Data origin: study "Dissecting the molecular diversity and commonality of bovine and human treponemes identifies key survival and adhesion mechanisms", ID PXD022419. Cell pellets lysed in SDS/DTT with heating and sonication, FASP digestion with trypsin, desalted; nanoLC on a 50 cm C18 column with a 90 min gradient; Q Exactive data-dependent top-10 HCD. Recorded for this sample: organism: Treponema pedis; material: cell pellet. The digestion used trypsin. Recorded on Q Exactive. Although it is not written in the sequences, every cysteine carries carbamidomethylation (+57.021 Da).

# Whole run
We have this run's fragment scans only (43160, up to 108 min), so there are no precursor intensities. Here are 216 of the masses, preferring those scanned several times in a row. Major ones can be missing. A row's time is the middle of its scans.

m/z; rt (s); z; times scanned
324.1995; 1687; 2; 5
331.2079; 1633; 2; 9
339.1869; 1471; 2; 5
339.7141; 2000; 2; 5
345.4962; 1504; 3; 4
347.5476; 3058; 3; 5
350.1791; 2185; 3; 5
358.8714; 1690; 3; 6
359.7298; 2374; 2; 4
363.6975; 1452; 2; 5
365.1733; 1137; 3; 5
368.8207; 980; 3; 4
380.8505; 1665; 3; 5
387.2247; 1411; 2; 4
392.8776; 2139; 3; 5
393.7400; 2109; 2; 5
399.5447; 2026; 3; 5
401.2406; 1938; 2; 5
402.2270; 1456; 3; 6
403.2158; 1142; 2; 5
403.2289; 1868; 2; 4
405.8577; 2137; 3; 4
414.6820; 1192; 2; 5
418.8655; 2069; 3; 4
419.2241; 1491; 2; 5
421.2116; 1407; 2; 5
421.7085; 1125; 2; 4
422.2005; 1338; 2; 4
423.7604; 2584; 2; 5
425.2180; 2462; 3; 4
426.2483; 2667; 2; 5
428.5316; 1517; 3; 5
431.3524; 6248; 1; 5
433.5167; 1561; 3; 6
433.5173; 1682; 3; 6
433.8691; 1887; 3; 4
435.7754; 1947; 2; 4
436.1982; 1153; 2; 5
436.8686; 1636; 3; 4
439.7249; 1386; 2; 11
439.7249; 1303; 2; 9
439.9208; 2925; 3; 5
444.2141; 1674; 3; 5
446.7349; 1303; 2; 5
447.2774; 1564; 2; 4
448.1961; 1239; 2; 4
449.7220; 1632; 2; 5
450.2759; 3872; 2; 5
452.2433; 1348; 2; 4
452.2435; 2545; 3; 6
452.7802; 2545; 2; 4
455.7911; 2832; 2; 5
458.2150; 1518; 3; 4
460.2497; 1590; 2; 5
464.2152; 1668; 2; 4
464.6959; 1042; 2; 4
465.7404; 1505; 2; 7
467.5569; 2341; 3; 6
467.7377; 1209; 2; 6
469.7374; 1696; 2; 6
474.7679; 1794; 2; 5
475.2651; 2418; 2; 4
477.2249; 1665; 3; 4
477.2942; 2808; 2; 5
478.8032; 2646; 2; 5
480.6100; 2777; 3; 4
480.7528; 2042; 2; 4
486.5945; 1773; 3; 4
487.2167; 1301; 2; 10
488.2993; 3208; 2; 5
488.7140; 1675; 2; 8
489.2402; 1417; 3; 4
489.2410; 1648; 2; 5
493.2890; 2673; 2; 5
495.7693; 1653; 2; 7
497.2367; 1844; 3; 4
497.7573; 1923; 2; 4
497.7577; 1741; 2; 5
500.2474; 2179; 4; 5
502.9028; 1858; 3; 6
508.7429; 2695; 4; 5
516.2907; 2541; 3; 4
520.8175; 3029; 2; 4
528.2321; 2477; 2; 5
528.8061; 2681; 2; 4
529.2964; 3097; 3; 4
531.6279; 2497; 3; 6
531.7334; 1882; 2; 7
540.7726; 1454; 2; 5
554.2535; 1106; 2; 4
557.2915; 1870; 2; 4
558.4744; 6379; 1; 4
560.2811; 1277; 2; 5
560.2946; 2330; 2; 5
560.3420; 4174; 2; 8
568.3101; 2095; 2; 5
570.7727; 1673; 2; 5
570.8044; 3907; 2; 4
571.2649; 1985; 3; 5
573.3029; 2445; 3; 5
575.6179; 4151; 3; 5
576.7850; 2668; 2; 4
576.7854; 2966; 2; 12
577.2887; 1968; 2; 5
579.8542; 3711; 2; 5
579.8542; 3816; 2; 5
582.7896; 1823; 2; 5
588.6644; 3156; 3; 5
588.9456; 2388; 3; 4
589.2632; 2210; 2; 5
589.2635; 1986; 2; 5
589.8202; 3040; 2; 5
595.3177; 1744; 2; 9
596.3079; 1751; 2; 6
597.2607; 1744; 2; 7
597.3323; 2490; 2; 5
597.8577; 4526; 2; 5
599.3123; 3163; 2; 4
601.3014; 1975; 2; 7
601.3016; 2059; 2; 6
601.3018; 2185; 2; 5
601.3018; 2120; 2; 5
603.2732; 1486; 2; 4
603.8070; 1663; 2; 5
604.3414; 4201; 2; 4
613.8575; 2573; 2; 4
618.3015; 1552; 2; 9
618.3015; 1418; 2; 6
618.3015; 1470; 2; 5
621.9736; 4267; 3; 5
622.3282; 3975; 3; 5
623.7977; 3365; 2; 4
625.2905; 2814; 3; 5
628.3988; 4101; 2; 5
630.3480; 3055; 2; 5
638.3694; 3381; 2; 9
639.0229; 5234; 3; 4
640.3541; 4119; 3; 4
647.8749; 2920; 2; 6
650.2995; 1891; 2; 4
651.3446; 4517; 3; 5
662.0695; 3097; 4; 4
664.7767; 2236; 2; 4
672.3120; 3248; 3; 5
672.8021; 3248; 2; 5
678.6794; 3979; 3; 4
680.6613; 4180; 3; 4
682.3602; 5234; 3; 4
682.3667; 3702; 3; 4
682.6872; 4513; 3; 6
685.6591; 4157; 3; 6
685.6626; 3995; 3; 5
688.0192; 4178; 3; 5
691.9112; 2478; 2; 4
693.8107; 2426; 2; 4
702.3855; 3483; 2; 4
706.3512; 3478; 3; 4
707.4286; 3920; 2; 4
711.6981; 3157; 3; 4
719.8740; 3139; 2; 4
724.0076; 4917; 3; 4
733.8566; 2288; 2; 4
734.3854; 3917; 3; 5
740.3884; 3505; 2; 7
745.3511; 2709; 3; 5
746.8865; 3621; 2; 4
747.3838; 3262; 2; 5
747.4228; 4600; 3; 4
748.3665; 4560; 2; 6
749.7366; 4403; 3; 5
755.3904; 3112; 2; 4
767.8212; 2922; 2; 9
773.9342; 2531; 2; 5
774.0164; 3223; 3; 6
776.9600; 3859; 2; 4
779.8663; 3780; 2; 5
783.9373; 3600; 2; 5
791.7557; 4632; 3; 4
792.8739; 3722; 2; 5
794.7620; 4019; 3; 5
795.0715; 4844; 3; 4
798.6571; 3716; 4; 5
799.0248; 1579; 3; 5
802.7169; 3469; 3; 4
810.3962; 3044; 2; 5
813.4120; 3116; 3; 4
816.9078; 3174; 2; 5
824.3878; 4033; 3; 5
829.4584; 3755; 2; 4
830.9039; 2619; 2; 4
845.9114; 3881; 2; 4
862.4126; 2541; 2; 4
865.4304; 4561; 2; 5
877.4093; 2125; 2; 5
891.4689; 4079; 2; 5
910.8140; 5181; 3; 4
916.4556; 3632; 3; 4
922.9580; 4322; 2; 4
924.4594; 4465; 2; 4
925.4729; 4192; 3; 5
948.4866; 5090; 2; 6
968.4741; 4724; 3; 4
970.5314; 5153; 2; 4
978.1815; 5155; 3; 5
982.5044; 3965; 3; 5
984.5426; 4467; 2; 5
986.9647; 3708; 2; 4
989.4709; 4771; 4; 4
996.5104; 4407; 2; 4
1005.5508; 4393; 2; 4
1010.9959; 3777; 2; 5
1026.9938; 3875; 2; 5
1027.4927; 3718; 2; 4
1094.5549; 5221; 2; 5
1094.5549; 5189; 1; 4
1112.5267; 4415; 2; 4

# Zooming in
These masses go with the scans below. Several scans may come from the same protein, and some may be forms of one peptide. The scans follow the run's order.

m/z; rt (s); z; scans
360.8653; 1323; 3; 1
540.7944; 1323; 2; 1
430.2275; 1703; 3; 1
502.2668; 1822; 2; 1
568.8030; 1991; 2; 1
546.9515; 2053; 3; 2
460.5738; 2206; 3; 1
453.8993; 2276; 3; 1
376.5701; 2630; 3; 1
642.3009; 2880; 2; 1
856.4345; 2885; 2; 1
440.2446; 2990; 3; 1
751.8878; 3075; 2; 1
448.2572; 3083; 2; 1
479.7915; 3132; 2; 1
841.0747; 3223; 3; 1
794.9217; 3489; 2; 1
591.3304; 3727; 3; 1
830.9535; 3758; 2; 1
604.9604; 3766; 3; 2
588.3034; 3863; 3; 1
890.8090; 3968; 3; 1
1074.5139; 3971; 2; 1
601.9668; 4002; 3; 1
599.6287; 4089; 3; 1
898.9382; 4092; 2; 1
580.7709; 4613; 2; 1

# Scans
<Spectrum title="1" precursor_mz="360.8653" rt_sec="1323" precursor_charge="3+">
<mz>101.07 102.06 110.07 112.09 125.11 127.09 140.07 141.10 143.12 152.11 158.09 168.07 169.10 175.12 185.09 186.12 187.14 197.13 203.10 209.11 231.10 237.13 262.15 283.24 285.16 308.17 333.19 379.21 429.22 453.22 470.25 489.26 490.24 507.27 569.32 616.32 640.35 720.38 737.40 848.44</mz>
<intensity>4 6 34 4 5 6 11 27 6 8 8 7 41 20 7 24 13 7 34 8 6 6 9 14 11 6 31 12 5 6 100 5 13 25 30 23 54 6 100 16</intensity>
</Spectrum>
Call: LTEPAVHASR
ID confidence: 99%
From: Peptidase M42 family protein (TPE_1889, S6A0T8, Treponema pedis)
Matched peaks: 102.06 immonium E, 110.07 immonium H, 112.09 immonium R-NH3, 141.10 internal PA-CO, 158.09 y1-NH3, 169.10 internal PA, 175.12 y1, 187.14 a2, 197.13 b2-H2O, 237.13 internal VH, 262.15 y2, 285.16 y5(2+), 308.17 internal AVH, 333.19 y3, 379.21 internal AVHA, 453.22 y4-NH3, 470.25 y4, 569.32 y5, 640.35 y6, 720.38 y7-NH3, 737.40 y7, 848.44 y8-H2O

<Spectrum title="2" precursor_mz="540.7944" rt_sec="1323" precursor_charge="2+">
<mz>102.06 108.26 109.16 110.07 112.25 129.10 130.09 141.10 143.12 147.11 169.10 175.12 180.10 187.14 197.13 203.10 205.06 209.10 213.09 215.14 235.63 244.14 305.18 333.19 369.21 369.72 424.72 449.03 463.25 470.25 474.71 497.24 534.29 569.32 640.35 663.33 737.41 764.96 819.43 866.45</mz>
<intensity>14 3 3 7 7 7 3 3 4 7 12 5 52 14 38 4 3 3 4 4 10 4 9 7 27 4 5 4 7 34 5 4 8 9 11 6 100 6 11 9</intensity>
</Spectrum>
The same neutral mass as scan 1, in a different charge state and at about the same time. Shared peaks include that scan's y1, y3, y4, y5, y6 and y7.
Call: LTEPAVHASR
ID confidence: 99%
From: Peptidase M42 family protein (TPE_1889, S6A0T8, Treponema pedis)
Matched peaks: 102.06 immonium E, 110.07 immonium H, 141.10 internal PA-CO, 169.10 internal PA, 175.12 y1, 187.14 a2, 197.13 b2-H2O, 209.10 internal HA, 215.14 b2, 244.14 y2-H2O, 333.19 y3, 369.21 y7(2+), 424.72 y8-H2O(2+), 470.25 y4, 569.32 y5, 640.35 y6, 737.41 y7, 819.43 b8, 866.45 y8

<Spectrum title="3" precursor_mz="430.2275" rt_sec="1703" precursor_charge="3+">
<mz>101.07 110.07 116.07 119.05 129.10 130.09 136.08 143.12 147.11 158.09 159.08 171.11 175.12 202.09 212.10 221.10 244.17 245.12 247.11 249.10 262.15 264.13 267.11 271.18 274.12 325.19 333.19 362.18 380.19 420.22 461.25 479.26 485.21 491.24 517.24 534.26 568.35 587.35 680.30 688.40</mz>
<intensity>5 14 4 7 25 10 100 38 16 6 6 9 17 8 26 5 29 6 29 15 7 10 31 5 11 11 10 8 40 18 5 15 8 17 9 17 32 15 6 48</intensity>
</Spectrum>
Call: EHIVIYNSASR
ID confidence: 99%
From: Sigma factor regulatory protein (TPE_0742, S5ZYR4, Treponema pedis)
Matched peaks: 110.07 immonium H, 136.08 immonium Y, 158.09 y1-NH3, 159.08 internal SA, 175.12 y1, 245.12 y2-NH3, 249.10 b2-H2O, 262.15 y2, 267.11 b2, 333.19 y3, 362.18 b3-H2O, 380.19 b3, 420.22 y4, 461.25 b4-H2O, 479.26 b4, 517.24 y5-NH3, 534.26 y5, 680.30 y6-NH3

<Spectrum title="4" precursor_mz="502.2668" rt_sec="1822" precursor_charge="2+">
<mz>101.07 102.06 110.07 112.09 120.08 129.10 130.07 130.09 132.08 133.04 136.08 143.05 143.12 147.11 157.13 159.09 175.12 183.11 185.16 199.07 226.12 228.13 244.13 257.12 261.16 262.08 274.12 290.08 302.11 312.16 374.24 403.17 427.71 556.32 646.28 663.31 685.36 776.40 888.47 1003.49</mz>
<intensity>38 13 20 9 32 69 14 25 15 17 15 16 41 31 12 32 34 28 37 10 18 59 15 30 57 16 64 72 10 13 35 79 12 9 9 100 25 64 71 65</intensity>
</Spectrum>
Call: GAVICELNK
ID confidence: 95%
From: Peptidase M42 family protein (TPE_1889, S6A0T8, Treponema pedis)
Matched peaks: 101.07 a2, 102.06 immonium E, 129.10 y1-H2O, 130.09 y1-NH3, 133.04 immonium C(cam), 147.11 y1, 228.13 b3, 244.13 y2-NH3, 261.16 y2, 374.24 y3, 403.17 internal ICE, 646.28 y5-NH3, 663.31 y5, 776.40 y6

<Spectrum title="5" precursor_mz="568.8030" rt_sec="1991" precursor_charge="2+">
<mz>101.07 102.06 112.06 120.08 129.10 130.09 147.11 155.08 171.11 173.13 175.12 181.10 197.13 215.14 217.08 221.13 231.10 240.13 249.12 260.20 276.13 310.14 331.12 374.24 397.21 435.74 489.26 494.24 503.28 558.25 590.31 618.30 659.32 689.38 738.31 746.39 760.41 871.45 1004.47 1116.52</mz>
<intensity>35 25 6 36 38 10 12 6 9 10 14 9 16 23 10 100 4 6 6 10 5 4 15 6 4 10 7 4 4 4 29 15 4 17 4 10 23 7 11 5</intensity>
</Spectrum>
Call: TFQAVSENLK
ID confidence: 99%
From: Sigma factor regulatory protein (TPE_0742, S5ZYR4, Treponema pedis)
Matched peaks: 102.06 immonium E, 120.08 immonium F, 129.10 y1-H2O, 130.09 y1-NH3, 147.11 y1, 171.11 internal AV, 217.08 internal SE, 221.13 a2, 249.12 b2, 260.20 y2, 276.13 internal FQ, 331.12 internal SEN, 374.24 y3, 435.74 y8-H2O(2+), 503.28 y4, 590.31 y5, 689.38 y6, 760.41 y7, 871.45 y8-NH3

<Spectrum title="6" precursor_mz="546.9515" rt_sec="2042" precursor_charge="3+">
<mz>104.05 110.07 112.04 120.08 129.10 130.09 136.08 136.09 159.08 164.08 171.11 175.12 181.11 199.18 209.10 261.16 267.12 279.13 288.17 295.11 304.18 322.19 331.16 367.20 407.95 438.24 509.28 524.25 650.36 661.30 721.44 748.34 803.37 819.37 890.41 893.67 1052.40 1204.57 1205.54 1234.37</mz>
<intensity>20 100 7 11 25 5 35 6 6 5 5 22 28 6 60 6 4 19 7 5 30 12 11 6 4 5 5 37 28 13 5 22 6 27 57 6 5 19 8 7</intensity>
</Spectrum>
Call: HALIGTGVAASHGYER
ID confidence: 99%
From: Peptidase M42 family protein (TPE_1889, S6A0T8, Treponema pedis)
Matched peaks: 110.07 immonium H, 136.08 immonium Y, 159.08 internal GT, 171.11 internal IG, 175.12 y1, 181.11 a2, 209.10 b2, 288.17 b6-H2O(2+), 304.18 b3-H2O, 322.19 b3, 331.16 y5(2+), 524.25 y4, 650.36 b7, 661.30 y5, 748.34 y6, 819.37 y7, 890.41 y8, 1204.57 y12

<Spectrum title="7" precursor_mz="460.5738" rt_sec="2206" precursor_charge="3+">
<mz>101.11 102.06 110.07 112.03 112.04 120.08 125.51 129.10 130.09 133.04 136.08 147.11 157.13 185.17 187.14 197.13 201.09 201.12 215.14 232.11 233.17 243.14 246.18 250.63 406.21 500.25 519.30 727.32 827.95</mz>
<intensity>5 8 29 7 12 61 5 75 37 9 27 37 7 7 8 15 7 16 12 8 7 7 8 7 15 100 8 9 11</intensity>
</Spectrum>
Call: LRDDITM(ox)LCVK
ID confidence: 95%
From: Sigma factor regulatory protein (TPE_0742, S5ZYR4, Treponema pedis)
Matched peaks: 101.11 immonium K, 129.10 y1-H2O, 130.09 y1-NH3, 133.04 immonium C(cam), 147.11 y1, 246.18 y2, 250.63 b4(2+), 406.21 y3, 500.25 b4, 519.30 y4

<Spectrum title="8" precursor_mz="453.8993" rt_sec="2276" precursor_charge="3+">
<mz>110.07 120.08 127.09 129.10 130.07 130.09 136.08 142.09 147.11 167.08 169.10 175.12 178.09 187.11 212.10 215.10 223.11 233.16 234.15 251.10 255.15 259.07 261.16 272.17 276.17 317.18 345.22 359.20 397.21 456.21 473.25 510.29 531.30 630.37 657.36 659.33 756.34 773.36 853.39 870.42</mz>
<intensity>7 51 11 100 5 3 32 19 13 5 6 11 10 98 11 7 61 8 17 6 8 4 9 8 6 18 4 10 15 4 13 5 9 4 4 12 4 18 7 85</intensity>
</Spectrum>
Call: DVFKPNWNSPR
ID confidence: 99%
From: NAD-dependent epimerase/dehydratase domain-containing protein (TPE_1111, S5ZM07, Treponema pedis)
Matched peaks: 120.08 immonium F, 175.12 y1, 187.11 a2, 212.10 internal PN, 215.10 b2, 255.15 y2-NH3, 272.17 y2, 276.17 internal FK, 359.20 y3, 473.25 y4, 659.33 y5, 756.34 y6-NH3, 773.36 y6, 853.39 y7-NH3, 870.42 y7

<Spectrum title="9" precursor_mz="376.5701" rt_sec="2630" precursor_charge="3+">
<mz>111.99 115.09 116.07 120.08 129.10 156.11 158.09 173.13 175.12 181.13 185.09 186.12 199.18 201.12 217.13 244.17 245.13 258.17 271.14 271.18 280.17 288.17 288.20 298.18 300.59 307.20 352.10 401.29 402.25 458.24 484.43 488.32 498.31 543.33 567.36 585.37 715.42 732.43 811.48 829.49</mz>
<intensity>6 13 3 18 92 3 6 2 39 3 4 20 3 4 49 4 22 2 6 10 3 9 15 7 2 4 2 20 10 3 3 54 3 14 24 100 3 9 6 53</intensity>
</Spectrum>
Call: LGKPFPSLIR
ID confidence: 99%
From: NAD-dependent epimerase/dehydratase domain-containing protein (TPE_1111, S5ZM07, Treponema pedis)
Matched peaks: 120.08 immonium F, 158.09 y1-NH3, 173.13 internal SL-CO, 175.12 y1, 185.09 internal PS, 186.12 internal GK, 201.12 internal SL, 217.13 internal PF-CO, 245.13 internal PF, 271.18 y2-NH3, 280.17 internal PSL-H2O, 288.20 y2, 298.18 internal PSL, 401.29 y3, 488.32 y4, 543.33 b5, 567.36 y5-H2O, 585.37 y5, 715.42 y6-NH3, 811.48 y7-H2O, 829.49 y7

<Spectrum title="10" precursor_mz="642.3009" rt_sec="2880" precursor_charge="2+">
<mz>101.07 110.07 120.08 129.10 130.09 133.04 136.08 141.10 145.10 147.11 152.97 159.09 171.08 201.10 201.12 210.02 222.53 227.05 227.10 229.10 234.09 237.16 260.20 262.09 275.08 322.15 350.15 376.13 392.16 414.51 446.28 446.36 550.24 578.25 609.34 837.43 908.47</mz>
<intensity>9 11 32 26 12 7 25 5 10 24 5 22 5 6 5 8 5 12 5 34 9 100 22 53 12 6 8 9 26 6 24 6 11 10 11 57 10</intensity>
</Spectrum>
Call: TCNAPMYWLK
ID confidence: 99%
From: NAD-dependent epimerase/dehydratase domain-containing protein (TPE_1111, S5ZM07, Treponema pedis)
Matched peaks: 129.10 y1-H2O, 130.09 y1-NH3, 133.04 immonium C(cam), 136.08 immonium Y, 147.11 y1, 159.09 immonium W, 201.10 internal PM-CO, 229.10 internal PM, 234.09 a2, 260.20 y2, 262.09 b2, 275.08 internal CN, 322.15 internal YW-CO, 350.15 internal YW, 376.13 b3, 392.16 internal PMY, 446.28 y3, 578.25 internal PMYW, 609.34 y4, 837.43 y6, 908.47 y7

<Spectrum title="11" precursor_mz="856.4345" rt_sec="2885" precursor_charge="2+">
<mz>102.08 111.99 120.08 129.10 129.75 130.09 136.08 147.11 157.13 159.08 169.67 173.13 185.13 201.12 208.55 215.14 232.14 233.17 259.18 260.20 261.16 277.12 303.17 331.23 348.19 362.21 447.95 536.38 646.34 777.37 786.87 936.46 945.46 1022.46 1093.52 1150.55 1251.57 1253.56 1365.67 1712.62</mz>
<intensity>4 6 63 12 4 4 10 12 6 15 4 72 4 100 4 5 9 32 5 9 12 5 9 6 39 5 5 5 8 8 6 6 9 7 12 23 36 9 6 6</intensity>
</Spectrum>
Call: TVFITGASGTMGEEALK
ID confidence: 99%
From: NAD-dependent epimerase/dehydratase domain-containing protein (TPE_1111, S5ZM07, Treponema pedis)
Matched peaks: 120.08 immonium F, 129.10 y1-H2O, 130.09 y1-NH3, 147.11 y1, 157.13 internal AL-CO, 159.08 internal TG, 173.13 a2, 185.13 internal AL, 201.12 b2, 215.14 internal IT, 233.17 internal FI-CO, 260.20 y2, 261.16 internal FI, 331.23 y3, 348.19 b3, 362.21 internal FIT, 646.34 y6, 777.37 y7, 1093.52 y11, 1150.55 y12

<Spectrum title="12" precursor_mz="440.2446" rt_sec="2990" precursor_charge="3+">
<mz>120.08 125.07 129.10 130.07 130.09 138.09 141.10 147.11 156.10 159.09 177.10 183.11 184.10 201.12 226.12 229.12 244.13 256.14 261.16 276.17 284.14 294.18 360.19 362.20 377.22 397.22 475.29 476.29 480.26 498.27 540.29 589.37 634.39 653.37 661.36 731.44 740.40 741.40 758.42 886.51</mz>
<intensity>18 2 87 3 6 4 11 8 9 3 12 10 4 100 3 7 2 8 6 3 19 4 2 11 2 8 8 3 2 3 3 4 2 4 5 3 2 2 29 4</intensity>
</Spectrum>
Call: DLGFKPWLTNK
ID confidence: 99%
From: Peptidase M42 family protein (TPE_1889, S6A0T8, Treponema pedis)
Matched peaks: 120.08 immonium F, 129.10 y1-H2O, 130.09 y1-NH3, 147.11 y1, 159.09 immonium W, 201.12 a2, 229.12 b2, 244.13 y2-NH3, 256.14 internal PW-CO, 261.16 y2, 276.17 internal FK, 284.14 internal PW, 362.20 y3, 397.22 internal PWL, 475.29 y4, 498.27 internal PWLT, 661.36 y5, 740.40 y6-H2O, 741.40 y6-NH3, 758.42 y6, 886.51 y7

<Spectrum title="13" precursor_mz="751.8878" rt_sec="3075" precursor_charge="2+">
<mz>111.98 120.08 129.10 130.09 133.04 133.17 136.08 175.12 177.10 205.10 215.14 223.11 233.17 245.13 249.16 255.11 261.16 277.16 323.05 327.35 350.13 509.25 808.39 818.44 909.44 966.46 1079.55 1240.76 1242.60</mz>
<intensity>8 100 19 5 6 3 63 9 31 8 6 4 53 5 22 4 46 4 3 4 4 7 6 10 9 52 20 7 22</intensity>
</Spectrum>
Call: FIYIGTVAEYGNR
ID confidence: 99%
From: NAD-dependent epimerase/dehydratase domain-containing protein (TPE_1111, S5ZM07, Treponema pedis)
Matched peaks: 120.08 immonium F, 136.08 immonium Y, 175.12 y1, 233.17 a2, 249.16 internal IY-CO, 261.16 b2, 277.16 internal IY, 350.13 internal EYG, 509.25 y4, 808.39 y7, 909.44 y8, 966.46 y9, 1079.55 y10, 1242.60 y11

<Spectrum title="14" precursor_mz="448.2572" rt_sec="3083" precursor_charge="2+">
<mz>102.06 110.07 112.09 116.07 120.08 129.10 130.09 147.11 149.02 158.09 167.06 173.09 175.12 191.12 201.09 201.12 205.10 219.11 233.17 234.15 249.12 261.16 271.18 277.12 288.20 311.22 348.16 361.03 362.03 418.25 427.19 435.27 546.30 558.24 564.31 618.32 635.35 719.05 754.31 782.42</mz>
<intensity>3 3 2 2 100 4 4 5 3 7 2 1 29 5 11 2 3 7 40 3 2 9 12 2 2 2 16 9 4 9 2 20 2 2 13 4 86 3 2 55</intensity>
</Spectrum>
Call: IFAEFLR
ID confidence: 99%
From: Sigma factor regulatory protein (TPE_0742, S5ZYR4, Treponema pedis)
Matched peaks: 102.06 immonium E, 112.09 immonium R-NH3, 120.08 immonium F, 158.09 y1-NH3, 173.09 internal AE-CO, 175.12 y1, 191.12 internal FA-CO, 201.09 internal AE, 219.11 internal FA, 233.17 a2, 249.12 internal EF-CO, 261.16 b2, 271.18 y2-NH3, 277.12 internal EF, 288.20 y2, 348.16 internal FAE, 418.25 y3-NH3, 435.27 y3, 546.30 y4-H2O, 564.31 y4, 618.32 y5-NH3, 635.35 y5, 782.42 y6

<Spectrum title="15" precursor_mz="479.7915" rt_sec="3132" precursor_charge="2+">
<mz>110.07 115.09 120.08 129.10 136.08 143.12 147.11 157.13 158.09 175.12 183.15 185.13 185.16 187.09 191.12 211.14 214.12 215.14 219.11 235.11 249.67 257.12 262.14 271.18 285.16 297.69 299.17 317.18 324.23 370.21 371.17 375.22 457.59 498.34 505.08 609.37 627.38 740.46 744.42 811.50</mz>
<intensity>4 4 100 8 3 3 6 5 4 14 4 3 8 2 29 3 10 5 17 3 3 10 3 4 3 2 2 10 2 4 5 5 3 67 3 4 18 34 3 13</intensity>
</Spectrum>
Call: FAIEPLLR
ID confidence: 99%
From: NAD-dependent epimerase/dehydratase domain-containing protein (TPE_1111, S5ZM07, Treponema pedis)
Matched peaks: 120.08 immonium F, 157.13 internal AI-CO, 158.09 y1-NH3, 175.12 y1, 183.15 internal PL-CO, 185.13 internal AI, 191.12 a2, 211.14 internal PL, 219.11 b2, 249.67 y4(2+), 271.18 y2-NH3, 324.23 internal PLL, 498.34 y4, 609.37 y5-H2O, 627.38 y5, 740.46 y6, 811.50 y7

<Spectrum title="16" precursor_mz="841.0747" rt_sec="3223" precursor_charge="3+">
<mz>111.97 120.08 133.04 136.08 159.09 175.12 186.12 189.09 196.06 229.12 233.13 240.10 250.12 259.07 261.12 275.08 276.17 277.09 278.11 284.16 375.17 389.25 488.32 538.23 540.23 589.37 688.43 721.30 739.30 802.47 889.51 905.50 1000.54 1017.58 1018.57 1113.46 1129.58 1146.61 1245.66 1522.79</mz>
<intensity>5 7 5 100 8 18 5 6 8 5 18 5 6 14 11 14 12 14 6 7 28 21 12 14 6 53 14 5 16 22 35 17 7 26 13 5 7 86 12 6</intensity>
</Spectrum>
Call: TSLCGGYPYNYVEQSNVTVITR
ID confidence: 99%
From: Peptidase M42 family protein (TPE_1889, S6A0T8, Treponema pedis)
Matched peaks: 133.04 immonium C(cam), 136.08 immonium Y, 175.12 y1, 186.12 y3-H2O(2+), 189.09 b2, 229.12 internal VE, 233.13 internal YP-CO, 250.12 internal YN-CO, 261.12 internal YP, 275.08 internal CGG, 276.17 y2, 278.11 internal YN, 284.16 b3-H2O, 375.17 internal PYN, 389.25 y3, 488.32 y4, 538.23 internal YPYN, 589.37 y5, 688.43 y6, 721.30 b7-H2O, 739.30 b7, 802.47 y7, 889.51 y8, 1000.54 y9-NH3, 1017.58 y9, 1113.46 b10, 1129.58 y10-NH3, 1146.61 y10, 1245.66 y11, 1522.79 y13

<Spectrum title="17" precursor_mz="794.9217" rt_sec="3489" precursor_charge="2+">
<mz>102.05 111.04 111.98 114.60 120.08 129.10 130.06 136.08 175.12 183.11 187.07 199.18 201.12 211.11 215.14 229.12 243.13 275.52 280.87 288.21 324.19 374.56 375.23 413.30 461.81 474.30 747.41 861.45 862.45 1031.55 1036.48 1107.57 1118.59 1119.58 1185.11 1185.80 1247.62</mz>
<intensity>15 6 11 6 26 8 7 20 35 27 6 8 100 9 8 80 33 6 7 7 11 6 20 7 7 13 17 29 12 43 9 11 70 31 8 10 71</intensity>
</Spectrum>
Call: EVIESGLNSWVSLR
ID confidence: 99%
From: NAD-dependent epimerase/dehydratase domain-containing protein (TPE_1111, S5ZM07, Treponema pedis)
Matched peaks: 102.05 a1, 175.12 y1, 201.12 a2, 211.11 b2-H2O, 215.14 internal IE-CO, 229.12 b2, 243.13 internal IE, 288.21 y2, 324.19 b3-H2O, 375.23 y3, 474.30 y4, 747.41 y6, 861.45 y7, 1031.55 y9, 1118.59 y10, 1247.62 y11

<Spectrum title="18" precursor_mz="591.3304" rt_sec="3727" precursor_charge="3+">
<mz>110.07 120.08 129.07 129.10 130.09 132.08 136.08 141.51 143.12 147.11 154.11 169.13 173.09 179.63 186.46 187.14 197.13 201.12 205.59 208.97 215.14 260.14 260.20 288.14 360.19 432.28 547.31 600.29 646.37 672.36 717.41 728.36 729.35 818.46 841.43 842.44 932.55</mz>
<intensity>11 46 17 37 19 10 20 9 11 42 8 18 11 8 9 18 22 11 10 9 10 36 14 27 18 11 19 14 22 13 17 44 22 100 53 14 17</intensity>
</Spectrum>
Call: NKEDLAGLITAVDTAIK
ID confidence: 99%
From: Sigma factor regulatory protein (TPE_0742, S5ZYR4, Treponema pedis)
Matched peaks: 129.07 internal AG, 129.10 y1-H2O, 130.09 y1-NH3, 147.11 y1, 173.09 internal TA, 187.14 internal IT-CO, 197.13 internal IT-H2O, 215.14 internal IT, 260.20 y2, 432.28 y4, 547.31 y5, 600.29 b5, 646.37 y6, 717.41 y7, 728.36 b7, 818.46 y8, 841.43 b8

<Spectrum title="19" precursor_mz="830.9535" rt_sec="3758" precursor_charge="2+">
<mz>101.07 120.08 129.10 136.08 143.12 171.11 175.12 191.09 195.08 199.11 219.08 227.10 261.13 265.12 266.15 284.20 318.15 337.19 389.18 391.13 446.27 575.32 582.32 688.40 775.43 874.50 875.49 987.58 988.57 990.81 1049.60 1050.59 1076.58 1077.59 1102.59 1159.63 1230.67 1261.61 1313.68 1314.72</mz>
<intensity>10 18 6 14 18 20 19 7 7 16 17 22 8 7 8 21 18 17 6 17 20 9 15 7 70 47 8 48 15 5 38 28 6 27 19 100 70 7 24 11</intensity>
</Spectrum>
Call: LGIM(ox)AGDIVSIESLAR
ID confidence: 99%
From: Peptidase M42 family protein (TPE_1889, S6A0T8, Treponema pedis)
Matched peaks: 143.12 a2, 171.11 b2, 175.12 y1, 191.09 internal M(ox)A-CO, 219.08 internal M(ox)A, 261.13 internal IM(ox), 284.20 b3, 318.15 internal GIM(ox), 389.18 internal GIM(ox)A, 391.13 internal M(ox)AGD, 446.27 y4, 575.32 y5, 688.40 y6, 775.43 y7, 874.50 y8, 987.58 y9, 1159.63 y11, 1230.67 y12

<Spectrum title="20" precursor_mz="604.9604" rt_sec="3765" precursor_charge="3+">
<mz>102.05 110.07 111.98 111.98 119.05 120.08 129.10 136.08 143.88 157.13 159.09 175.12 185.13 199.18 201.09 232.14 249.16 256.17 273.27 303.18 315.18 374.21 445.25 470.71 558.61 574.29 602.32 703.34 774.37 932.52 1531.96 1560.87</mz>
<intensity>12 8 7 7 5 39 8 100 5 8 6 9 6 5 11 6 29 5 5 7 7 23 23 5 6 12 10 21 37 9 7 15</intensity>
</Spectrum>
Call: ASCAM(ox)LIYLAEEAAAGR
ID confidence: 99%
From: Peptidase M42 family protein (TPE_1889, S6A0T8, Treponema pedis)
Matched peaks: 102.05 immonium E, 136.08 immonium Y, 157.13 internal LA-CO, 175.12 y1, 185.13 internal LA, 201.09 internal AE, 232.14 y2, 303.18 y3, 374.21 y4, 445.25 y5, 574.29 y6, 703.34 y7, 774.37 y8

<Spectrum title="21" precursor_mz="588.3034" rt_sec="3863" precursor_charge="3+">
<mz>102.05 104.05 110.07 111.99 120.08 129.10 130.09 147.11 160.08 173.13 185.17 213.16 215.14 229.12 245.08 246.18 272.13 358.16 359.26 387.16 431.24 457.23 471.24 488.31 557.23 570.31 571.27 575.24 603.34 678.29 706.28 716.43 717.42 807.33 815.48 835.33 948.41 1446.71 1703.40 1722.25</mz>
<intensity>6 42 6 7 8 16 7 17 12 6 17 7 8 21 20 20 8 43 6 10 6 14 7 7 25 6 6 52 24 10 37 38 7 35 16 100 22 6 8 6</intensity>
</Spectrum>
Call: RDDSTMELVLDEIVK
ID confidence: 99%
From: Peptidase M42 family protein (TPE_1889, S6A0T8, Treponema pedis)
Matched peaks: 104.05 immonium M, 129.10 y1-H2O, 130.09 y1-NH3, 147.11 y1, 185.17 internal LV-CO, 213.16 internal LV, 229.12 internal LD, 245.08 internal DE, 246.18 y2, 358.16 internal LDE, 359.26 y3, 387.16 b3, 457.23 internal VLDE, 471.24 internal LDEI, 488.31 y4, 557.23 b5-H2O, 575.24 b5, 603.34 y5, 678.29 a6, 706.28 b6, 716.43 y6, 807.33 a7, 815.48 y7, 835.33 b7, 948.41 b8

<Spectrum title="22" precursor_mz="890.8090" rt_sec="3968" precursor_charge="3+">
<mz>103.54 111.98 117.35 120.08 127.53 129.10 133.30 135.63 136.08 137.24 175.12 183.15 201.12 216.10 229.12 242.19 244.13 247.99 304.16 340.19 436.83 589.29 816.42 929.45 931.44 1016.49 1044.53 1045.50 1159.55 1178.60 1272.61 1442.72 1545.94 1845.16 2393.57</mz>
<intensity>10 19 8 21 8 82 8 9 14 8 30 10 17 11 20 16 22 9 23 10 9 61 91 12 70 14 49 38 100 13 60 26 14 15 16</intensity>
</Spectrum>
Call: IKPLESTCSIVGIIDLDNIGVEER
ID confidence: 90%
From: Sigma factor regulatory protein (TPE_0742, S5ZYR4, Treponema pedis)
Matched peaks: 175.12 y1, 201.12 internal SI, 229.12 internal ID, 242.19 b2, 304.16 y2, 340.19 internal PLE, 589.29 y5, 816.42 y7, 931.44 y8, 1016.49 b9, 1044.53 y9, 1159.55 y10, 1442.72 y13

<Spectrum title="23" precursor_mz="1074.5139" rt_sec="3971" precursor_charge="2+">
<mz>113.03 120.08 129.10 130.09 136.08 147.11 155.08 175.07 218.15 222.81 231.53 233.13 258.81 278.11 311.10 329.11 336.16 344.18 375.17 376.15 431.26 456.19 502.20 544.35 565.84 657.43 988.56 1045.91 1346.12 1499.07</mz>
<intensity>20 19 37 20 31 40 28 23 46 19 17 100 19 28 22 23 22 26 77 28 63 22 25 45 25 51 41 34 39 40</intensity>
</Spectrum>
Call: DSSGPYNYEFTTELINVAK
ID confidence: 90%
From: Peptidase M42 family protein (TPE_1889, S6A0T8, Treponema pedis)
Matched peaks: 120.08 immonium F, 129.10 y1-H2O, 130.09 y1-NH3, 136.08 immonium Y, 147.11 y1, 175.07 a2, 218.15 y2, 329.11 b4-H2O, 344.18 internal TEL, 375.17 internal PYN, 431.26 y4, 544.35 y5, 657.43 y6, 988.56 y9

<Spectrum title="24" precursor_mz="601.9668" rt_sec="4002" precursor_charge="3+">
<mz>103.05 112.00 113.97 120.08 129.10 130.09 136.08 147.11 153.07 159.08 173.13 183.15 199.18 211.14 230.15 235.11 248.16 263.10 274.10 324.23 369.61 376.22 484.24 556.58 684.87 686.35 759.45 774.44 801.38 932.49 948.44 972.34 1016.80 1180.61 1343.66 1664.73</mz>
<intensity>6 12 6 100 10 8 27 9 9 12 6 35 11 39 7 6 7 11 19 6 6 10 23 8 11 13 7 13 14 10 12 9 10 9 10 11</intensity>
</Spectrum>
Call: TGDPLLTSAFDFYGATK
ID confidence: 99%
From: NAD-dependent epimerase/dehydratase domain-containing protein (TPE_1111, S5ZM07, Treponema pedis)
Matched peaks: 120.08 immonium F, 129.10 y1-H2O, 130.09 y1-NH3, 136.08 immonium Y, 147.11 y1, 159.08 b2, 183.15 internal PL-CO, 211.14 internal PL, 230.15 y2-H2O, 235.11 internal FD-CO, 248.16 y2, 263.10 internal FD, 274.10 b3, 324.23 internal PLL, 376.22 y4, 484.24 b5, 686.35 y6, 801.38 y7, 948.44 y8

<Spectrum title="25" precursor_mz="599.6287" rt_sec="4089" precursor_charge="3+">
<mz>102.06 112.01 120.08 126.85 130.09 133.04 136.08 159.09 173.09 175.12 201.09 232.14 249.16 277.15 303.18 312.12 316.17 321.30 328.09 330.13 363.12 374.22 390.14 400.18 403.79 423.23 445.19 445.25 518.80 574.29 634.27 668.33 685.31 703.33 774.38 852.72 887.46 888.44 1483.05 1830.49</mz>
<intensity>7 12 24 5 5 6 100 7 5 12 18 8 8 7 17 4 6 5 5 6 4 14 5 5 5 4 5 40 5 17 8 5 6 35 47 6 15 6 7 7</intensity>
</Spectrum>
Relative to scan 20, the neutral mass is about 16.00 Da lighter. The peaks in common include scan 20's y1, y2, y3, y4, y5, y6, y7 and y8.
Call: ASCAMLIYLAEEAAAGR
ID confidence: 99%
From: Peptidase M42 family protein (TPE_1889, S6A0T8, Treponema pedis)
Matched peaks: 102.06 immonium E, 133.04 immonium C(cam), 136.08 immonium Y, 173.09 internal AE-CO, 175.12 y1, 201.09 internal AE, 232.14 y2, 249.16 internal IY-CO, 277.15 internal IY, 303.18 y3, 312.12 internal AEE-H2O, 316.17 internal AML, 330.13 internal AEE, 363.12 internal CAM, 374.22 y4, 390.14 b4, 445.25 y5, 574.29 y6, 634.27 b6, 685.31 y7-H2O, 703.33 y7, 774.38 y8, 887.46 y9

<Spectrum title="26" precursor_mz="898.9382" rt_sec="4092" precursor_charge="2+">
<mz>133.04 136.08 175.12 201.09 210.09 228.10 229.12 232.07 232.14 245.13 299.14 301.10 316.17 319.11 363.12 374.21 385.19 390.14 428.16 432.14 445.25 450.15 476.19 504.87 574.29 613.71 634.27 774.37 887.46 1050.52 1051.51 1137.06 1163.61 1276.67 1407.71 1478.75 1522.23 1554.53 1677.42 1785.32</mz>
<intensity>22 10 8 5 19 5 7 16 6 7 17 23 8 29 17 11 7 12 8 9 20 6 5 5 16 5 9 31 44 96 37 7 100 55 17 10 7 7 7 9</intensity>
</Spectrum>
Same neutral mass as scan 25, at another charge and at about the same time. The peaks in common include scan 25's b6, y1, y2, y4, y5, y6, y8 and y9.
Call: ASCAMLIYLAEEAAAGR
ID confidence: 99%
From: Peptidase M42 family protein (TPE_1889, S6A0T8, Treponema pedis)
Matched peaks: 133.04 immonium C(cam), 136.08 immonium Y, 175.12 y1, 201.09 internal AE, 232.07 internal CA, 232.14 y2, 245.13 internal ML, 301.10 b3-H2O, 316.17 internal AML, 319.11 b3, 363.12 internal CAM, 374.21 y4, 390.14 b4, 445.25 y5, 450.15 internal SCAM, 574.29 y6, 634.27 b6, 774.37 y8, 887.46 y9, 1050.52 y10, 1163.61 y11, 1276.67 y12, 1407.71 y13, 1478.75 y14

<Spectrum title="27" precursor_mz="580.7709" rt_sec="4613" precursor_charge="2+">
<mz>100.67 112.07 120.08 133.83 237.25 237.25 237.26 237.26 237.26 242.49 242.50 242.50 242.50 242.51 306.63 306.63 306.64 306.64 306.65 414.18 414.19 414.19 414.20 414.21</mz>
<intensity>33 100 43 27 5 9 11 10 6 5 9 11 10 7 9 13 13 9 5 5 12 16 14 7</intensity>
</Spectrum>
Call: no reliable match

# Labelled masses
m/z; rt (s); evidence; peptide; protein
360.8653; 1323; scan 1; LTEPAVHASR; Peptidase M42 family protein (S6A0T8)
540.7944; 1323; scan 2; LTEPAVHASR; Peptidase M42 family protein (S6A0T8)
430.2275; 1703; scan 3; EHIVIYNSASR; Sigma factor regulatory protein (S5ZYR4)
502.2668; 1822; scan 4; GAVICELNK; Peptidase M42 family protein (S6A0T8)
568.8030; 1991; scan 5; TFQAVSENLK; Sigma factor regulatory protein (S5ZYR4)
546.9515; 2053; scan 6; HALIGTGVAASHGYER; Peptidase M42 family protein (S6A0T8)
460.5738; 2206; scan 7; LRDDITM(ox)LCVK; Sigma factor regulatory protein (S5ZYR4)
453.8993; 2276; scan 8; DVFKPNWNSPR; NAD-dependent epimerase/dehydratase domain-containing protein (S5ZM07)
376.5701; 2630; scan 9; LGKPFPSLIR; NAD-dependent epimerase/dehydratase domain-containing protein (S5ZM07)
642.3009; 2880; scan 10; TCNAPMYWLK; NAD-dependent epimerase/dehydratase domain-containing protein (S5ZM07)
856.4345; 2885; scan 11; TVFITGASGTMGEEALK; NAD-dependent epimerase/dehydratase domain-containing protein (S5ZM07)
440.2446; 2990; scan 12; DLGFKPWLTNK; Peptidase M42 family protein (S6A0T8)
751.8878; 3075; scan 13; FIYIGTVAEYGNR; NAD-dependent epimerase/dehydratase domain-containing protein (S5ZM07)
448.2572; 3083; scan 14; IFAEFLR; Sigma factor regulatory protein (S5ZYR4)
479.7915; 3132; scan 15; FAIEPLLR; NAD-dependent epimerase/dehydratase domain-containing protein (S5ZM07)
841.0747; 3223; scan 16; TSLCGGYPYNYVEQSNVTVITR; Peptidase M42 family protein (S6A0T8)
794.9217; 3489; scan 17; EVIESGLNSWVSLR; NAD-dependent epimerase/dehydratase domain-containing protein (S5ZM07)
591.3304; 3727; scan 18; NKEDLAGLITAVDTAIK; Sigma factor regulatory protein (S5ZYR4)
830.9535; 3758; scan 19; LGIM(ox)AGDIVSIESLAR; Peptidase M42 family protein (S6A0T8)
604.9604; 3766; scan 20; ASCAM(ox)LIYLAEEAAAGR; Peptidase M42 family protein (S6A0T8)
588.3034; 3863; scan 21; RDDSTMELVLDEIVK; Peptidase M42 family protein (S6A0T8)
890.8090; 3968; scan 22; IKPLESTCSIVGIIDLDNIGVEER; Sigma factor regulatory protein (S5ZYR4)
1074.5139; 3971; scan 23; DSSGPYNYEFTTELINVAK; Peptidase M42 family protein (S6A0T8)
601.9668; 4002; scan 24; TGDPLLTSAFDFYGATK; NAD-dependent epimerase/dehydratase domain-containing protein (S5ZM07)
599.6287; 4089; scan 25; ASCAMLIYLAEEAAAGR; Peptidase M42 family protein (S6A0T8)
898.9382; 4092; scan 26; ASCAMLIYLAEEAAAGR; Peptidase M42 family protein (S6A0T8)
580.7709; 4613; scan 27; not assigned; -

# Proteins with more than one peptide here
- Scans 1, 2, 4, 6, 12, 16, 19, 20, 21, 23, 25 and 26: 9 peptides of Peptidase M42 family protein (TPE_1889, S6A0T8, Treponema pedis). These scans cover residues 50-69, 107-128, 139-148, 155-169, 177-192, 208-224, 281-299 and 329-344 of its 364 residues.
- Scans 3, 5, 7, 14, 18 and 22: 6 peptides of Sigma factor regulatory protein (TPE_0742, S5ZYR4, Treponema pedis). These scans cover residues 100-106, 140-150, 160-169, 322-338, 383-406 and 470-480 of its 483 residues.
- Scans 8, 9, 10, 11, 13, 15, 17 and 24: 8 peptides of NAD-dependent epimerase/dehydratase domain-containing protein (TPE_1111, S5ZM07, Treponema pedis). These scans cover residues 4-20, 122-134, 143-159, 165-178, 268-278, 318-327 and 329-346 of its 519 residues.